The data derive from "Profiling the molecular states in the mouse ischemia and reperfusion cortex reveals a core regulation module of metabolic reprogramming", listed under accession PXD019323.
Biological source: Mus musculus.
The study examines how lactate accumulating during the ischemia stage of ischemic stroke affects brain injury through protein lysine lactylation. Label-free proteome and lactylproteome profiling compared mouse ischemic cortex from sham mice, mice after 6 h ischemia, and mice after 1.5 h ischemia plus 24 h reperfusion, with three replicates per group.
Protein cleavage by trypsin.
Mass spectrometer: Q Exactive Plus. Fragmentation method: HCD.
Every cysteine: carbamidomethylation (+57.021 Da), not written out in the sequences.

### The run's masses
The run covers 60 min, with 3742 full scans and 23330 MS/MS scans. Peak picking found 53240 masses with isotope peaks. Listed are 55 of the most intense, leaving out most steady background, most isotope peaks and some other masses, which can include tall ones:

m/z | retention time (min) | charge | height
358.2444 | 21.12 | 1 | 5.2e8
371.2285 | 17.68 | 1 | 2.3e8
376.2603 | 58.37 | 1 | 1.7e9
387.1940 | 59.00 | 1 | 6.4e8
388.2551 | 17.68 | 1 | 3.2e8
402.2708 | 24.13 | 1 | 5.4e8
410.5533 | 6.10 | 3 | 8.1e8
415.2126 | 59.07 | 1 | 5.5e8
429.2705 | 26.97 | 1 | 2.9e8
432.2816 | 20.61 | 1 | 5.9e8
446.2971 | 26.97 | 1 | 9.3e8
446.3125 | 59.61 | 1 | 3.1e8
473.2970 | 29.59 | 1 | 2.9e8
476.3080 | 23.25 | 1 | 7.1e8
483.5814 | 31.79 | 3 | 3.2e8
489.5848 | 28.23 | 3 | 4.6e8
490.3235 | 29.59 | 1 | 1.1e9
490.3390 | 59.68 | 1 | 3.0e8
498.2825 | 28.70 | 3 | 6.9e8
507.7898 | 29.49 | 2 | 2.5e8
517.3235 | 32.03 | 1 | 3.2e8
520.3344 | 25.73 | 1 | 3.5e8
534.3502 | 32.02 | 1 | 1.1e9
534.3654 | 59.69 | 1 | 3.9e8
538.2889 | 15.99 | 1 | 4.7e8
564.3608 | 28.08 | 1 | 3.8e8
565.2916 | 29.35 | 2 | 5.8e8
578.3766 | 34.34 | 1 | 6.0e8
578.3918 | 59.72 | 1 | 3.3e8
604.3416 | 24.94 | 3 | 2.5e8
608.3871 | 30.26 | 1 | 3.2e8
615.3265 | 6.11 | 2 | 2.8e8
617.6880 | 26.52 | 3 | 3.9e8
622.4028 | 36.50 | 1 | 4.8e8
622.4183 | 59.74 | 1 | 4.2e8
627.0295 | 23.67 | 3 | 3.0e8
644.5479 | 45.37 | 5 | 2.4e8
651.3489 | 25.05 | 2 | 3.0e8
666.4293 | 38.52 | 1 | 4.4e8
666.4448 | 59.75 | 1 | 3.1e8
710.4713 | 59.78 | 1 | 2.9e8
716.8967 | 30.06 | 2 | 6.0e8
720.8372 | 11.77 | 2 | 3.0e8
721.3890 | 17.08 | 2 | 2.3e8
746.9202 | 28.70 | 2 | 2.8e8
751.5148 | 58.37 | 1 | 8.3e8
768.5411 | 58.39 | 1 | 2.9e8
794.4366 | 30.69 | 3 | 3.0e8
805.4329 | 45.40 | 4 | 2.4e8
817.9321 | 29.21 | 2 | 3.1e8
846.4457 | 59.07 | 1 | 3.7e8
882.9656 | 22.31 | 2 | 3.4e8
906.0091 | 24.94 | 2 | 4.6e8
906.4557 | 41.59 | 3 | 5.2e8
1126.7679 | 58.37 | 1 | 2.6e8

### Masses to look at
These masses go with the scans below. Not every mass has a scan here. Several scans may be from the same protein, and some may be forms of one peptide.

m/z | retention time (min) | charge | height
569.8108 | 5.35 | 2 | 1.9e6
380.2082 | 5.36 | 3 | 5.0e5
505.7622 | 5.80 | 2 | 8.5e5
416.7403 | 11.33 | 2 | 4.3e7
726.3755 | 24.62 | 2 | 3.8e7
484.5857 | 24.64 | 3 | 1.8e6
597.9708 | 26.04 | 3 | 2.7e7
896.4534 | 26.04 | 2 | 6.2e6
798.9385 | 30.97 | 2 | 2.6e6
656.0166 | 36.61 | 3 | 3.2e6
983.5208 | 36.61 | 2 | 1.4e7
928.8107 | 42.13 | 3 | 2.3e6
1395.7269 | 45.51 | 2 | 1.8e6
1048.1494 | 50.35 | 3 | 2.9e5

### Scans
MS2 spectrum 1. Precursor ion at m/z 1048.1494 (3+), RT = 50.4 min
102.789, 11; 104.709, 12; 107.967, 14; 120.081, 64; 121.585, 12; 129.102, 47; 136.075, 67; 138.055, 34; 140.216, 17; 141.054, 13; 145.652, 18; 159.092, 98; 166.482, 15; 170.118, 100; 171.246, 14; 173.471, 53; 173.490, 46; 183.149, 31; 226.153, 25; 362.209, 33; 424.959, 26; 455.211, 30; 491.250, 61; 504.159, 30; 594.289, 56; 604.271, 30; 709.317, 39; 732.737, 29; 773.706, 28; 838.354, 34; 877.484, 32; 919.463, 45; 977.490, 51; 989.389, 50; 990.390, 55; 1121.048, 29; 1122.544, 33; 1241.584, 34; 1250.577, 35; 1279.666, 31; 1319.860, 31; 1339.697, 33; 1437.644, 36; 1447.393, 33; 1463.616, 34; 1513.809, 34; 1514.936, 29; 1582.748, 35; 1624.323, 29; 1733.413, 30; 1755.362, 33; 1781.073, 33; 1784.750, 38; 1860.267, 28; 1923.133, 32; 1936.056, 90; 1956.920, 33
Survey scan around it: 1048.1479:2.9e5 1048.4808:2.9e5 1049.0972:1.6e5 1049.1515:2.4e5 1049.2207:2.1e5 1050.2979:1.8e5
Peptide matches:
- FK(+86.04)EPPAYGPMCDILWSDPLEDFGNEK at M+1 - about even, 40%
Protein: Protein phosphatase 3 catalytic subunit alpha (Ppp3ca, P63328), if the peptide is right
Ion assignments: 594.29 [y5]; 709.32 [y6]; 838.35 [y7]; 362.21 [b2]; 491.25 [b3]; 919.46 [b7]; 129.10 [y1-H2O]; 504.16 [int. PMCD]; 120.08 [immonium F]; 136.08 [immonium Y]; 159.09 [immonium W]

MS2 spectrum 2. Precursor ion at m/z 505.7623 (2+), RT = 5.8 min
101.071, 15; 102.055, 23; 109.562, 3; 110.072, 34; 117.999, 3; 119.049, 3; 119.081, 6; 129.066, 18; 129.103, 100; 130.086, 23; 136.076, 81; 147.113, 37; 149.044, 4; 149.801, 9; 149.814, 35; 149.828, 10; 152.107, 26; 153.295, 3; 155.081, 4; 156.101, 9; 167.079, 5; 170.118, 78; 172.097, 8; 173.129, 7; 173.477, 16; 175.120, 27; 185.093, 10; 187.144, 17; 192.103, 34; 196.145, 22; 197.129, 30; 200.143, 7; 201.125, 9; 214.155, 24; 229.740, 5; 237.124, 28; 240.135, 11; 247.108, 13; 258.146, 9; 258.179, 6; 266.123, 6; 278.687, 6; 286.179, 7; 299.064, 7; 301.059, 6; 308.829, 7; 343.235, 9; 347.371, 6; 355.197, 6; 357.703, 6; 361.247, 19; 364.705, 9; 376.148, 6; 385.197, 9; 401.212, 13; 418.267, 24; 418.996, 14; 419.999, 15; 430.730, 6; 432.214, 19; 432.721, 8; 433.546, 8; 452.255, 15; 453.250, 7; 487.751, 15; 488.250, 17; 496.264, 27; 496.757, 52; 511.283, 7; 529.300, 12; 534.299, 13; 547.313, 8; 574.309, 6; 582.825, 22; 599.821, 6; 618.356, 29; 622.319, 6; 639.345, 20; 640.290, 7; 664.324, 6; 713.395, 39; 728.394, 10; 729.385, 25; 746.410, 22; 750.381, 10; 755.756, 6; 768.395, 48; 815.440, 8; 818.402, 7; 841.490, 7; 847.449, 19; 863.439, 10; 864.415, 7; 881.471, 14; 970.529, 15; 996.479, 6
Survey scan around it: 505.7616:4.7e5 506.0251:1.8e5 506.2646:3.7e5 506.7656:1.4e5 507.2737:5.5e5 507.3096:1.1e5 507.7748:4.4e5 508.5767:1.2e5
Peptide matches:
- YTQAEGK(+86.04)K - highly likely, 90%
Protein: Acylphosphatase-1 (Acyp1, P56376)
Ion assignments: 147.11 [y1]; 361.25 [y2]; 418.27 [y3]; 547.31 [y4]; 618.36 [y5]; 746.41 [y6]; 847.45 [y7]; 864.42 [b7]; 129.10 [y1-H2O]; 130.09 [y1-NH3]; 343.24 [y2-H2O]; 529.30 [y4-H2O]; 728.39 [y6-H2O]; 729.39 [y6-NH3]; 364.71 [y6-H2O^2]; 247.11 [b2-H2O]; 376.15 [b3-NH3]; 237.12 [a2]; 496.76 [prec-H2O^2]; 101.07 [immonium Q]; 102.06 [immonium E]; 136.08 [immonium Y]

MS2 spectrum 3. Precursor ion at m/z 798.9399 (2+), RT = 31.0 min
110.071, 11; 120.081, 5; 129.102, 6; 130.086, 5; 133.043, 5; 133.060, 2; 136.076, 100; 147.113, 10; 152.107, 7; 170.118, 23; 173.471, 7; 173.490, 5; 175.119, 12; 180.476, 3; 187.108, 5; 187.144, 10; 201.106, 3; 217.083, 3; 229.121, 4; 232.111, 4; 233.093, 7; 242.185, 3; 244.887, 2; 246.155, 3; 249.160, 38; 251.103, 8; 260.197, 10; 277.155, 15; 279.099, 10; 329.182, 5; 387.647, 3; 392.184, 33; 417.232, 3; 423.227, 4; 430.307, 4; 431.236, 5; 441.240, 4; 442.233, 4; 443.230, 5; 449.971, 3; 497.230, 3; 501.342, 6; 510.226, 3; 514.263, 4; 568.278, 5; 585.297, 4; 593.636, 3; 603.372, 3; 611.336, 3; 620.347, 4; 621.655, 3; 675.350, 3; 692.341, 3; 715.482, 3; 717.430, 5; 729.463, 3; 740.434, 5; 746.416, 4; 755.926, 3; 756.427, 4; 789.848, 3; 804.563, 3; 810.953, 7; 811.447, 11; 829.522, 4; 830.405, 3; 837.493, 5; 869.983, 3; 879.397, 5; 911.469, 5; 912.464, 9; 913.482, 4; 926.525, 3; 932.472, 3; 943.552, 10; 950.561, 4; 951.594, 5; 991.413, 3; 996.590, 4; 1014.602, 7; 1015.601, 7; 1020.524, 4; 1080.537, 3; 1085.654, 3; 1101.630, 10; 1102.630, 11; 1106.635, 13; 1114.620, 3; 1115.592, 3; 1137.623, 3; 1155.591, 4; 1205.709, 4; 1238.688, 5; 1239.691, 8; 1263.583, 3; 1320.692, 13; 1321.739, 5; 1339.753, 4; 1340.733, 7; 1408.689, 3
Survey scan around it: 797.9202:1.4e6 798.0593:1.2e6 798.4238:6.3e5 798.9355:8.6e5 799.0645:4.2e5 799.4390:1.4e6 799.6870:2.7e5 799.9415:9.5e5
Peptide matches:
- YLDVYNNK(+86.04)AAVLK - highly likely, 90%
Protein: Protein phosphatase 3 catalytic subunit alpha (Ppp3ca, P63328) (or a close relative)
Ion assignments: 147.11 [y1]; 260.20 [y2]; 430.31 [y4]; 501.34 [y5]; 715.48 [y6]; 829.52 [y7]; 943.55 [y8]; 1106.64 [y9]; 1205.71 [y10]; 1320.69 [y11]; 277.16 [b2]; 392.18 [b3]; 129.10 [y1-H2O]; 130.09 [y1-NH3]; 242.19 [y2-H2O]; 926.53 [y8-NH3]; 249.16 [a2]; 443.23 [int. NNK(+86.04)]; 514.26 [int. NNK(+86.04)A]; 136.08 [immonium Y]

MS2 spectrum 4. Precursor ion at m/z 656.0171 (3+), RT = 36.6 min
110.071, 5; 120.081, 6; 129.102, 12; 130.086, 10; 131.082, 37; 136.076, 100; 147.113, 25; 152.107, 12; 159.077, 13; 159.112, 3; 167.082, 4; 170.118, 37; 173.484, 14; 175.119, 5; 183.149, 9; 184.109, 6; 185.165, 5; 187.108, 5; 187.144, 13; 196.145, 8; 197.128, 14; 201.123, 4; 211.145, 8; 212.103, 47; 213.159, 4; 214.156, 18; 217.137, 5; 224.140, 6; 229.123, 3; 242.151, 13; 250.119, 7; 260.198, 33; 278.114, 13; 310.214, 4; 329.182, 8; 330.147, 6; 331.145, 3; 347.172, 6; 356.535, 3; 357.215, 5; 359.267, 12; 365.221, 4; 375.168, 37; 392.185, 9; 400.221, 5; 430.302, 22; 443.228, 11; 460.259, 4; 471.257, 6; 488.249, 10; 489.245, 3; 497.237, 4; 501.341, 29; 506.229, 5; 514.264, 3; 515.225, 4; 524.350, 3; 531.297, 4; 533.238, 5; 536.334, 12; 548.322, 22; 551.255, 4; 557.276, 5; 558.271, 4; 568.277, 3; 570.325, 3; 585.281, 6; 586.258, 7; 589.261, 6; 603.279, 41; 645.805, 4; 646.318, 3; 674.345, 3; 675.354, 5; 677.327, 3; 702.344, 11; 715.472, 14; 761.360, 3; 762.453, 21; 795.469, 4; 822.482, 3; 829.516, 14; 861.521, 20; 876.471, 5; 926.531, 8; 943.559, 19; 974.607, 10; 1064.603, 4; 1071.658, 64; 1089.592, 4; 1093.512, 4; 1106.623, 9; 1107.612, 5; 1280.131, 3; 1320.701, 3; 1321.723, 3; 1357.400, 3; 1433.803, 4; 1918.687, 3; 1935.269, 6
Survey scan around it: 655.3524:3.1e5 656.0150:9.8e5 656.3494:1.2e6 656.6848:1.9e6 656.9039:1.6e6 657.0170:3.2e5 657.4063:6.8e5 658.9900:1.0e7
Relative to scan 3, the neutral mass is about 369.16 Da heavier. The peaks in common include that scan's y1, y2, y4, y5, y6, y7, y8 and y9. Shifted by that mass: scan 3's b2 to 646.32 (b6 here).
Peptide matches:
- SAPNYLDVYNNK(+86.04)AAVLK - highly likely, 90%
Protein: Protein phosphatase 3 catalytic subunit alpha (Ppp3ca, P63328) (or a close relative)
Ion assignments: 147.11 [y1]; 260.20 [y2]; 359.27 [y3]; 430.30 [y4]; 501.34 [y5]; 715.47 [y6]; 829.52 [y7]; 943.56 [y8]; 1106.62 [y9]; 1433.80 [y12]; 159.08 [b2]; 533.24 [b5]; 646.32 [b6]; 129.10 [y1-H2O]; 130.09 [y1-NH3]; 926.53 [y8-NH3]; 1089.59 [y9-NH3]; 515.23 [b5-H2O]; 131.08 [a2]; 242.15 [int. AAV]; 357.22 [int. K(+86.04)AA]; 375.17 [int. PNY]; 392.19 [int. YLD]; 400.22 [int. NK(+86.04)A]; 443.23 [int. NNK(+86.04)]; 471.26 [int. NK(+86.04)AA]; 488.25 [int. PNYL]; 506.23 [int. NYLD]; 514.26 [int. NNK(+86.04)A]; 603.28 [int. PNYLD]; 702.34 [int. PNYLDV]; 136.08 [immonium Y]

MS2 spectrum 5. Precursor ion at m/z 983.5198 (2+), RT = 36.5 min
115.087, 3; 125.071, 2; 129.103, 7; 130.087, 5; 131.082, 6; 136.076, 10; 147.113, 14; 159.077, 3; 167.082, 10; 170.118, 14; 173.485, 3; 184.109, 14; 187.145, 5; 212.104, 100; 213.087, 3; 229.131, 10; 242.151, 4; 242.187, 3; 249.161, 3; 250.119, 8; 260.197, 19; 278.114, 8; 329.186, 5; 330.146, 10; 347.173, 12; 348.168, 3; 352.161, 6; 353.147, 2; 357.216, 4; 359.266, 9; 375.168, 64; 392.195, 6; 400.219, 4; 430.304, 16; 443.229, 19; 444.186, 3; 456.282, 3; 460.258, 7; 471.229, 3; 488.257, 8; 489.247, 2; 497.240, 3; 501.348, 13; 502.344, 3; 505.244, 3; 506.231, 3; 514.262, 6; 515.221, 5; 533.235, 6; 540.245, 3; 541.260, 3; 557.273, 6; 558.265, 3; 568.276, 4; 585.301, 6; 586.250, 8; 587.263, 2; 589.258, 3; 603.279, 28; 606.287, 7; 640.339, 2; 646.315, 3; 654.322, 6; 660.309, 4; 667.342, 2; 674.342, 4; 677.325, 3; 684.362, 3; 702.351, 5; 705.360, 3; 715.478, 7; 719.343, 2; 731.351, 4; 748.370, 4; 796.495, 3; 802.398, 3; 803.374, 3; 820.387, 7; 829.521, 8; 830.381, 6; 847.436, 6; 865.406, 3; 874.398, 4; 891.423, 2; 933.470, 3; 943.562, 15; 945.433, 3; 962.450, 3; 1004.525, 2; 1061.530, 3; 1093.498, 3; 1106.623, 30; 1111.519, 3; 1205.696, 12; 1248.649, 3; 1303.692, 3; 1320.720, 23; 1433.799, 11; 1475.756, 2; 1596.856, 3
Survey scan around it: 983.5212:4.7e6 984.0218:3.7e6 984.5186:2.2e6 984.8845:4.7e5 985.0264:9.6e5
The same neutral mass as scan 4, in a different charge state and at about the same time. Recurring here: that scan's y3, y4, y5, y6, y7, y8, y9 and y12.
Peptide matches:
- SAPNYLDVYNNK(+86.04)AAVLK - highly likely, 90%
Protein: Protein phosphatase 3 catalytic subunit alpha (Ppp3ca, P63328) (or a close relative)
Ion assignments: 147.11 [y1]; 260.20 [y2]; 359.27 [y3]; 430.30 [y4]; 501.35 [y5]; 715.48 [y6]; 829.52 [y7]; 943.56 [y8]; 1106.62 [y9]; 1205.70 [y10]; 1320.72 [y11]; 1433.80 [y12]; 1596.86 [y13]; 159.08 [b2]; 533.24 [b5]; 646.32 [b6]; 129.10 [y1-H2O]; 130.09 [y1-NH3]; 242.19 [y2-H2O]; 1303.69 [y11-NH3]; 847.44 [y14-NH3^2]; 352.16 [b4-H2O]; 353.15 [b4-NH3]; 515.22 [b5-H2O]; 131.08 [a2]; 505.24 [a5]; 242.15 [int. AAV]; 357.22 [int. K(+86.04)AA]; 375.17 [int. PNY]; 400.22 [int. NK(+86.04)A]; 443.23 [int. NNK(+86.04)]; 456.28 [int. K(+86.04)AAV]; 514.26 [int. NNK(+86.04)A]; 603.28 [int. PNYLD]; 606.29 [int. YNNK(+86.04)]; 702.35 [int. PNYLDV]; 136.08 [immonium Y]

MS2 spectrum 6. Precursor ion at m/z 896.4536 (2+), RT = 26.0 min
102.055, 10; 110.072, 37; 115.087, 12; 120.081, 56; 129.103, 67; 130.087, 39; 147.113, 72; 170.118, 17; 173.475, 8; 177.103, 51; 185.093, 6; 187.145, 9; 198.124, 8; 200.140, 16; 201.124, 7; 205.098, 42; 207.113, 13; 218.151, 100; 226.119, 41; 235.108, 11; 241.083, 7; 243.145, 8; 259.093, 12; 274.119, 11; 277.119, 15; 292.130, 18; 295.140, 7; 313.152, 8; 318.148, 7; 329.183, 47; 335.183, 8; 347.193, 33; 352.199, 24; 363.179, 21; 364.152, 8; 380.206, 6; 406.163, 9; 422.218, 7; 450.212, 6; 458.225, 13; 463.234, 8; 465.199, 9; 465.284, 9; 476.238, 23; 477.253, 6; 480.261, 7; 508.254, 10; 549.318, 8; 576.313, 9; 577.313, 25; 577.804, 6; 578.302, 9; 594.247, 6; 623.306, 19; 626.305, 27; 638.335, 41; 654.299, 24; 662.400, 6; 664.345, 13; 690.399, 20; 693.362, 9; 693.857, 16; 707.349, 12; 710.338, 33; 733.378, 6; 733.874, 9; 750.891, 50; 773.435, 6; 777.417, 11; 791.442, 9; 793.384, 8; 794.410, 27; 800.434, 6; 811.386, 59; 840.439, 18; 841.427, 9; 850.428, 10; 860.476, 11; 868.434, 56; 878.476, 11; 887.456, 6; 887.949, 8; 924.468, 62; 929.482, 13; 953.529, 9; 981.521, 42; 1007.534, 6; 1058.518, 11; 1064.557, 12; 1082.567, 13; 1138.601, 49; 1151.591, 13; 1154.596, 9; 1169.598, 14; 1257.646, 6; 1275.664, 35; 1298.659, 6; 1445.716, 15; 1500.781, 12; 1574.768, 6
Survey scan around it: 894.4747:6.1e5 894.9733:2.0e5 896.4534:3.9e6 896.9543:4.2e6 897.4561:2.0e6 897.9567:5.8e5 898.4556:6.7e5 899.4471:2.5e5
Peptide matches:
- GFSPQHK(+86.04)ITSFEEAK - highly likely, 90%
Protein: Protein phosphatase 3 catalytic subunit alpha (Ppp3ca, P63328)
Ion assignments: 147.11 [y1]; 218.15 [y2]; 347.19 [y3]; 476.24 [y4]; 623.31 [y5]; 710.34 [y6]; 811.39 [y7]; 924.47 [y8]; 1138.60 [y9]; 1275.66 [y10]; 638.34 [y10^2]; 1500.78 [y12]; 750.89 [y12^2]; 794.41 [y13^2]; 205.10 [b2]; 292.13 [b3]; 654.30 [b6]; 868.43 [b7]; 981.52 [b8]; 1082.57 [b9]; 1169.60 [b10]; 1445.72 [b12]; 1574.77 [b13]; 129.10 [y1-H2O]; 130.09 [y1-NH3]; 200.14 [y2-H2O]; 201.12 [y2-NH3]; 329.18 [y3-H2O]; 458.23 [y4-H2O]; 1257.65 [y10-H2O]; 693.36 [y11-H2O^2]; 693.86 [y11-NH3^2]; 274.12 [b3-H2O]; 850.43 [b7-H2O]; 1064.56 [b9-H2O]; 1151.59 [b10-H2O]; 1298.66 [b11-H2O]; 177.10 [a2]; 626.31 [a6]; 840.44 [a7]; 953.53 [a8]; 185.09 [int. SP]; 198.12 [int. PQ-CO]; 207.11 [int. FS-CO]; 226.12 [int. PQ]; 235.11 [int. FS]; 241.08 [int. EE-H2O]; 259.09 [int. EE]; 277.12 [int. FE]; 295.14 [int. SPQ-H2O]; 313.15 [int. SPQ]; 352.20 [int. HK(+86.04)]; 363.18 [int. PQH]; 364.15 [int. SFE]; 406.16 [int. FEE]; 450.21 [int. SPQH]; 465.20 [int. TSFE]; 465.28 [int. HK(+86.04)I]; 480.26 [int. QHK(+86.04)]; 577.31 [int. PQHK(+86.04)]; 690.40 [int. PQHK(+86.04)I]; 791.44 [int. PQHK(+86.04)IT]; 102.06 [immonium E]; 110.07 [immonium H]; 120.08 [immonium F]

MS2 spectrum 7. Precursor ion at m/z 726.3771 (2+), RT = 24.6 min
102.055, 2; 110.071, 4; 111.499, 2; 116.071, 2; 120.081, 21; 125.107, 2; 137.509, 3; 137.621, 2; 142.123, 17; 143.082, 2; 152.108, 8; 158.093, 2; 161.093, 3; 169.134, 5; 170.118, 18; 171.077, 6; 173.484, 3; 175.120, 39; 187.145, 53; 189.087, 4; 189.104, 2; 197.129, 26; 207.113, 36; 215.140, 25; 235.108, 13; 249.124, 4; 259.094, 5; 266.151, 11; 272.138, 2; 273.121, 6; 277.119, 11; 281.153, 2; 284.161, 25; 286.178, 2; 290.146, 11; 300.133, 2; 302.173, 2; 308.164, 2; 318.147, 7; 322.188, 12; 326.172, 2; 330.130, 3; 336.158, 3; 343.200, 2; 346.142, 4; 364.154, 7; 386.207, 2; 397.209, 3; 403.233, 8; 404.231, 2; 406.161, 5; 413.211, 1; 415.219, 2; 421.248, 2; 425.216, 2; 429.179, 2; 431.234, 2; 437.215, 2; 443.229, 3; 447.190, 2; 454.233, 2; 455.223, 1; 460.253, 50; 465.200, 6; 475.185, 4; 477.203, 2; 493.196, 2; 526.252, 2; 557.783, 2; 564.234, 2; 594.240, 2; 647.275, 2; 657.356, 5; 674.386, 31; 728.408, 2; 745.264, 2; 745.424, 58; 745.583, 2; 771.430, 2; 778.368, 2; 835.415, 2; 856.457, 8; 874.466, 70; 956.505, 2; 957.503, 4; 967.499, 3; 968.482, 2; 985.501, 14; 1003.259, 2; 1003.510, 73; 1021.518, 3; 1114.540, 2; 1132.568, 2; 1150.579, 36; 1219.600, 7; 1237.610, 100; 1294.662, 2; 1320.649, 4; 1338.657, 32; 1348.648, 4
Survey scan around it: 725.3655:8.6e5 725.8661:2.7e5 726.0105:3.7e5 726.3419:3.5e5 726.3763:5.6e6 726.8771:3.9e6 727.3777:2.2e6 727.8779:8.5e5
Peptide matches:
- ITSFEEAK(+86.04)GLDR - highly likely, 90%
Protein: Protein phosphatase 3 catalytic subunit alpha (Ppp3ca, P63328)
Ion assignments: 175.12 [y1]; 290.15 [y2]; 403.23 [y3]; 460.25 [y4]; 674.39 [y5]; 745.42 [y6]; 874.47 [y7]; 1003.51 [y8]; 1150.58 [y9]; 1237.61 [y10]; 1338.66 [y11]; 215.14 [b2]; 302.17 [b3]; 778.37 [b7]; 158.09 [y1-NH3]; 272.14 [y2-H2O]; 273.12 [y2-NH3]; 386.21 [y3-NH3]; 443.23 [y4-NH3]; 657.36 [y5-NH3]; 856.46 [y7-H2O]; 985.50 [y8-H2O]; 1132.57 [y9-H2O]; 1219.60 [y10-H2O]; 1320.65 [y11-H2O]; 197.13 [b2-H2O]; 284.16 [b3-H2O]; 431.23 [b4-H2O]; 187.15 [a2]; 161.09 [int. TS-CO]; 171.08 [int. TS-H2O]; 189.09 [int. TS]; 207.11 [int. SF-CO]; 235.11 [int. SF]; 249.12 [int. FE-CO]; 259.09 [int. EE]; 277.12 [int. FE]; 286.18 [int. AK(+86.04)]; 318.15 [int. TSF-H2O]; 330.13 [int. EEA]; 336.16 [int. TSF]; 343.20 [int. AK(+86.04)G]; 346.14 [int. SFE-H2O]; 364.15 [int. SFE]; 397.21 [int. EAK(+86.04)-H2O]; 406.16 [int. FEE]; 415.22 [int. EAK(+86.04)]; 465.20 [int. TSFE]; 477.20 [int. FEEA]; 493.20 [int. SFEE]; 102.06 [immonium E]; 120.08 [immonium F]

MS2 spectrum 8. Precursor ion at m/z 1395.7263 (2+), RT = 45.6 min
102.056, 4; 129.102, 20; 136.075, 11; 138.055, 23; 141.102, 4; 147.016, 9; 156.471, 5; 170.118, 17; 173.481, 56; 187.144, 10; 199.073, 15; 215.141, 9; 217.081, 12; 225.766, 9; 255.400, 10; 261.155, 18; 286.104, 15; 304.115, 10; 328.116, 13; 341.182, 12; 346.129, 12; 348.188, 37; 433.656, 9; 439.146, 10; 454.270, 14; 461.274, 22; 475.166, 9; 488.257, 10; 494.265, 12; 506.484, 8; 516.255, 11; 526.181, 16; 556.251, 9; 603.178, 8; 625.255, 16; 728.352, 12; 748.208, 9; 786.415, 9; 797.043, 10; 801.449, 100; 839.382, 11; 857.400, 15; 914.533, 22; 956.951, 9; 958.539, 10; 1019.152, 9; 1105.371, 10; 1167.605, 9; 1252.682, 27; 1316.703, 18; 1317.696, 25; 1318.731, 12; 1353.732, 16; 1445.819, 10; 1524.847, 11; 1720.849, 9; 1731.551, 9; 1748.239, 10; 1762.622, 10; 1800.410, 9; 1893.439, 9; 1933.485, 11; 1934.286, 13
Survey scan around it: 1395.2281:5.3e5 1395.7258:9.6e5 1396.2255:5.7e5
Peptide matches:
- EESESVLTLK(+86.04)GLTPTGM(+15.99)LPSGVLSGGK at M+1 - about even, 40%
Protein: Protein phosphatase 3 catalytic subunit alpha (Ppp3ca, P63328), if the peptide is right
Ion assignments: 261.16 [y3]; 348.19 [y4]; 461.27 [y5]; 801.45 [y9]; 914.53 [y10]; 1316.70 [y14]; 346.13 [b3]; 475.17 [b4]; 129.10 [y1-H2O]; 328.12 [b3-H2O]; 857.40 [b8-H2O]; 102.06 [a1]; 286.10 [int. SES-H2O]; 304.12 [int. SES]; 341.18 [int. PSGV]; 454.27 [int. PSGVL]; 1317.70 [y14 M+1]

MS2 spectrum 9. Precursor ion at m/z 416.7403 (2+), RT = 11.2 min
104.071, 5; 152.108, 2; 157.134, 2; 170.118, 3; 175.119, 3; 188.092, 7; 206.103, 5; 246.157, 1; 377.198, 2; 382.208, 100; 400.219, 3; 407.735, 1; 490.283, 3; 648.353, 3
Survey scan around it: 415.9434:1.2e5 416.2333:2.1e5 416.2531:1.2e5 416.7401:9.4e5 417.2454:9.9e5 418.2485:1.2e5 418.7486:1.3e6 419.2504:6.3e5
Peptide matches:
- AIGK(+86.04)MAR - about even, 40%
Protein: Protein phosphatase 3 catalytic subunit alpha (Ppp3ca, P63328) (or a close relative), if the peptide is right
Ion assignments: 175.12 [y1]; 246.16 [y2]; 377.20 [y3]; 648.35 [y5]; 157.13 [a2]; 407.74 [prec-H2O^2]

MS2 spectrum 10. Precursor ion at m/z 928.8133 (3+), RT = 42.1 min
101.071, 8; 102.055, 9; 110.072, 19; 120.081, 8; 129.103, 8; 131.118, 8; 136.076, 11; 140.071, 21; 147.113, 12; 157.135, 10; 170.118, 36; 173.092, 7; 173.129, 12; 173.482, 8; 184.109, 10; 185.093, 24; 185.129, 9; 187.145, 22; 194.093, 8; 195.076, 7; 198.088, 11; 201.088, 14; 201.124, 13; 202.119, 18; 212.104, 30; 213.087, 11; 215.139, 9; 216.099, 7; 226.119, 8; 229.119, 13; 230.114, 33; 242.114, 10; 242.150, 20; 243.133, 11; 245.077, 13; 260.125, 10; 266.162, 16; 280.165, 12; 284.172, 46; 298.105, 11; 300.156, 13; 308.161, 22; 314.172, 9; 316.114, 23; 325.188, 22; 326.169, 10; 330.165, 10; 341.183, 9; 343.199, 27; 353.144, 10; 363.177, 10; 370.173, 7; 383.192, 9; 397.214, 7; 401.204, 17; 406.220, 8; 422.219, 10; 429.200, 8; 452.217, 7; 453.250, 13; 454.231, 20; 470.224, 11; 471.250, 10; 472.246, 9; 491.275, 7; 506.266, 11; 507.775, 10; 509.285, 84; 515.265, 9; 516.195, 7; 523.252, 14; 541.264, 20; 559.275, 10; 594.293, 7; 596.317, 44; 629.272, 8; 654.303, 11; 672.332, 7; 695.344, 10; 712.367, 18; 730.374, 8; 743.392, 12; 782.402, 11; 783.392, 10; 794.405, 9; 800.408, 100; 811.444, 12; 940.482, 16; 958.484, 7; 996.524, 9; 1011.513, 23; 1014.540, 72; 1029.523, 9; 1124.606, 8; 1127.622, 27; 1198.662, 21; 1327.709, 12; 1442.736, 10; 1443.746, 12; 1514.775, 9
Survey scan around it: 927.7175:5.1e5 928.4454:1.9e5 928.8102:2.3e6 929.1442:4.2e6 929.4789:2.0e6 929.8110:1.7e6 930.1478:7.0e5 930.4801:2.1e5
Peptide matches:
- QTLQSATVEAIEADEAIK(+86.04)GFSPQHK - highly likely, 90%
Protein: Protein phosphatase 3 catalytic subunit alpha (Ppp3ca, P63328)
Ion assignments: 147.11 [y1]; 284.17 [y2]; 509.29 [y4]; 596.32 [y5]; 743.39 [y6]; 800.41 [y7]; 1014.54 [y8]; 507.78 [y8^2]; 1127.62 [y9]; 1198.66 [y10]; 1327.71 [y11]; 1442.74 [y12]; 230.11 [b2]; 343.20 [b3]; 730.37 [b7]; 958.48 [b9]; 1029.52 [b10]; 129.10 [y1-H2O]; 266.16 [y2-H2O]; 491.28 [y4-H2O]; 782.40 [y7-H2O]; 996.52 [y8-H2O]; 212.10 [b2-H2O]; 213.09 [b2-NH3]; 325.19 [b3-H2O]; 326.17 [b3-NH3]; 453.25 [b4-H2O]; 454.23 [b4-NH3]; 541.26 [b5-NH3]; 712.37 [b7-H2O]; 811.44 [b8-H2O]; 940.48 [b9-H2O]; 1011.51 [b10-H2O]; 1124.61 [b11-H2O]; 101.07 [a1]; 202.12 [a2]; 157.14 [int. AI-CO]; 173.09 [int. AT]; 173.13 [int. TV-CO]; 185.09 [int. SP]; 185.13 [int. AI]; 187.15 [int. TL-CO]; 198.09 [int. QS-H2O]; 201.09 [int. EA]; 201.12 [int. TV]; 215.14 [int. TL]; 216.10 [int. QS]; 226.12 [int. PQ]; 229.12 [int. VE]; 242.11 [int. SAT-H2O]; 242.15 [int. LQ]; 243.13 [int. IE]; 245.08 [int. DE]; 260.13 [int. SAT]; 298.11 [int. EAD-H2O]; 300.16 [int. VEA]; 314.17 [int. EAI]; 316.11 [int. EAD]; 330.17 [int. TVE]; 363.18 [int. PQH]; 401.20 [int. ATVE]; 429.20 [int. IEAD]; 506.27 [int. K(+86.04)GFS]; 102.06 [immonium E]; 110.07 [immonium H]; 120.08 [immonium F]; 1443.75 [y12 M+1]

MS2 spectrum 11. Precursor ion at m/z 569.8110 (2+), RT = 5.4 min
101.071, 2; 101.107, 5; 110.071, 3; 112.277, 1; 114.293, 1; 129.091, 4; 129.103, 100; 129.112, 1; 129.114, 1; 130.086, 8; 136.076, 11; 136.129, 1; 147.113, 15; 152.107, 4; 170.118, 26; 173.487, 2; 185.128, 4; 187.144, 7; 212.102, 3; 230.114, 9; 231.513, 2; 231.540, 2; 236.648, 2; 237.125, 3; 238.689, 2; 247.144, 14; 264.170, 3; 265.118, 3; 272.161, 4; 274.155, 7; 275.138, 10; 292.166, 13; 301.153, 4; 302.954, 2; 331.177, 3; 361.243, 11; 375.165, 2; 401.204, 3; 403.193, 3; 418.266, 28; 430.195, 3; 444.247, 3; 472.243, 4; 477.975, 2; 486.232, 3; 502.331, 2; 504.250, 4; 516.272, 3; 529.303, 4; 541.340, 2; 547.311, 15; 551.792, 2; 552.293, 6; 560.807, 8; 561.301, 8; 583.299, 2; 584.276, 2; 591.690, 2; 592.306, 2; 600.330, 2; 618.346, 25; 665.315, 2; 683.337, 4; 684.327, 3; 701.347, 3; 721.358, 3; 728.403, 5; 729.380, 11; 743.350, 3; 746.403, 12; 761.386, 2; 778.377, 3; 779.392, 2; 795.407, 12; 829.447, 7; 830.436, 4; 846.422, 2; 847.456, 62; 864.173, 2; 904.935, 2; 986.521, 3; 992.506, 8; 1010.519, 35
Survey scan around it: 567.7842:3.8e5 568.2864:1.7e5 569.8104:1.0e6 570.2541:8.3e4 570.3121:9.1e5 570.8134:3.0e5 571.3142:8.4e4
Against scan 2, the neutral mass is about 128.10 Da heavier. The peaks in common include scan 2's y1, y2, y3, y4, y5, y6 and y7. Moved by the same mass: that scan's b7 to 992.51 (b8 here).
Peptide matches:
- KYTQAEGK(+86.04)K - highly likely, 90%
Protein: Acylphosphatase-1 (Acyp1, P56376)
Ion assignments: 147.11 [y1]; 361.24 [y2]; 418.27 [y3]; 547.31 [y4]; 274.16 [y4^2]; 618.35 [y5]; 746.40 [y6]; 847.46 [y7]; 1010.52 [y8]; 292.17 [b2]; 592.31 [b5]; 721.36 [b6]; 778.38 [b7]; 992.51 [b8]; 129.10 [y1-H2O]; 130.09 [y1-NH3]; 529.30 [y4-H2O]; 600.33 [y5-H2O]; 728.40 [y6-H2O]; 729.38 [y6-NH3]; 829.45 [y7-H2O]; 830.44 [y7-NH3]; 275.14 [b2-NH3]; 504.25 [b4-NH3]; 101.11 [a1]; 264.17 [a2]; 560.81 [prec-H2O^2]; 561.30 [prec-NH3^2]; 212.10 [int. TQ-H2O]; 230.11 [int. TQ]; 237.13 [int. YT-CO]; 265.12 [int. YT]; 272.16 [int. GK(+86.04)]; 301.15 [int. TQA]; 401.20 [int. EGK(+86.04)]; 430.20 [int. TQAE]; 472.24 [int. AEGK(+86.04)]; 101.07 [immonium Q]; 136.08 [immonium Y]

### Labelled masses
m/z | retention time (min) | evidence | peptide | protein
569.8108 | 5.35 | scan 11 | KYTQAEGK(+86.04)K | Acyp1
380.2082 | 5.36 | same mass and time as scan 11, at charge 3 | KYTQAEGK(+86.04)K | Acyp1
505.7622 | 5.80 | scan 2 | YTQAEGK(+86.04)K | Acyp1
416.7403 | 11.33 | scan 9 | AIGK(+86.04)MAR (only a guess) | Ppp3ca (or a close relative), if the peptide is right
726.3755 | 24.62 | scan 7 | ITSFEEAK(+86.04)GLDR | Ppp3ca
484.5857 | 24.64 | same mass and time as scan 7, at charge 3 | ITSFEEAK(+86.04)GLDR | Ppp3ca
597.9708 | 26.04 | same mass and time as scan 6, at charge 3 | GFSPQHK(+86.04)ITSFEEAK | Ppp3ca
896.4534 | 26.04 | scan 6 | GFSPQHK(+86.04)ITSFEEAK | Ppp3ca
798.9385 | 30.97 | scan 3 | YLDVYNNK(+86.04)AAVLK | Ppp3ca (or a close relative)
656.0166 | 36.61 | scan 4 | SAPNYLDVYNNK(+86.04)AAVLK | Ppp3ca (or a close relative)
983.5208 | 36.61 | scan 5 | SAPNYLDVYNNK(+86.04)AAVLK | Ppp3ca (or a close relative)
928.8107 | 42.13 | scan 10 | QTLQSATVEAIEADEAIK(+86.04)GFSPQHK | Ppp3ca
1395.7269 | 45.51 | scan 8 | EESESVLTLK(+86.04)GLTPTGM(+15.99)LPSGVLSGGK at M+1 (only a guess) | Ppp3ca, if the peptide is right
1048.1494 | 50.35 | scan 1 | FK(+86.04)EPPAYGPMCDILWSDPLEDFGNEK at M+1 (only a guess) | Ppp3ca, if the peptide is right

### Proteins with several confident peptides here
- Scans 2 and 11: 2 peptides of Acylphosphatase-1 (Acyp1, P56376). These scans cover residues 25-33 of its 99 residues.
- Scans 3, 4, 5, 6, 7 and 10: 5 peptides of Protein phosphatase 3 catalytic subunit alpha (Ppp3ca, P63328). These scans cover residues 307-323 and 442-478 of its 521 residues. 2 of the peptides could also come from a close relative. Scans 1, 8 and 9 may belong here too.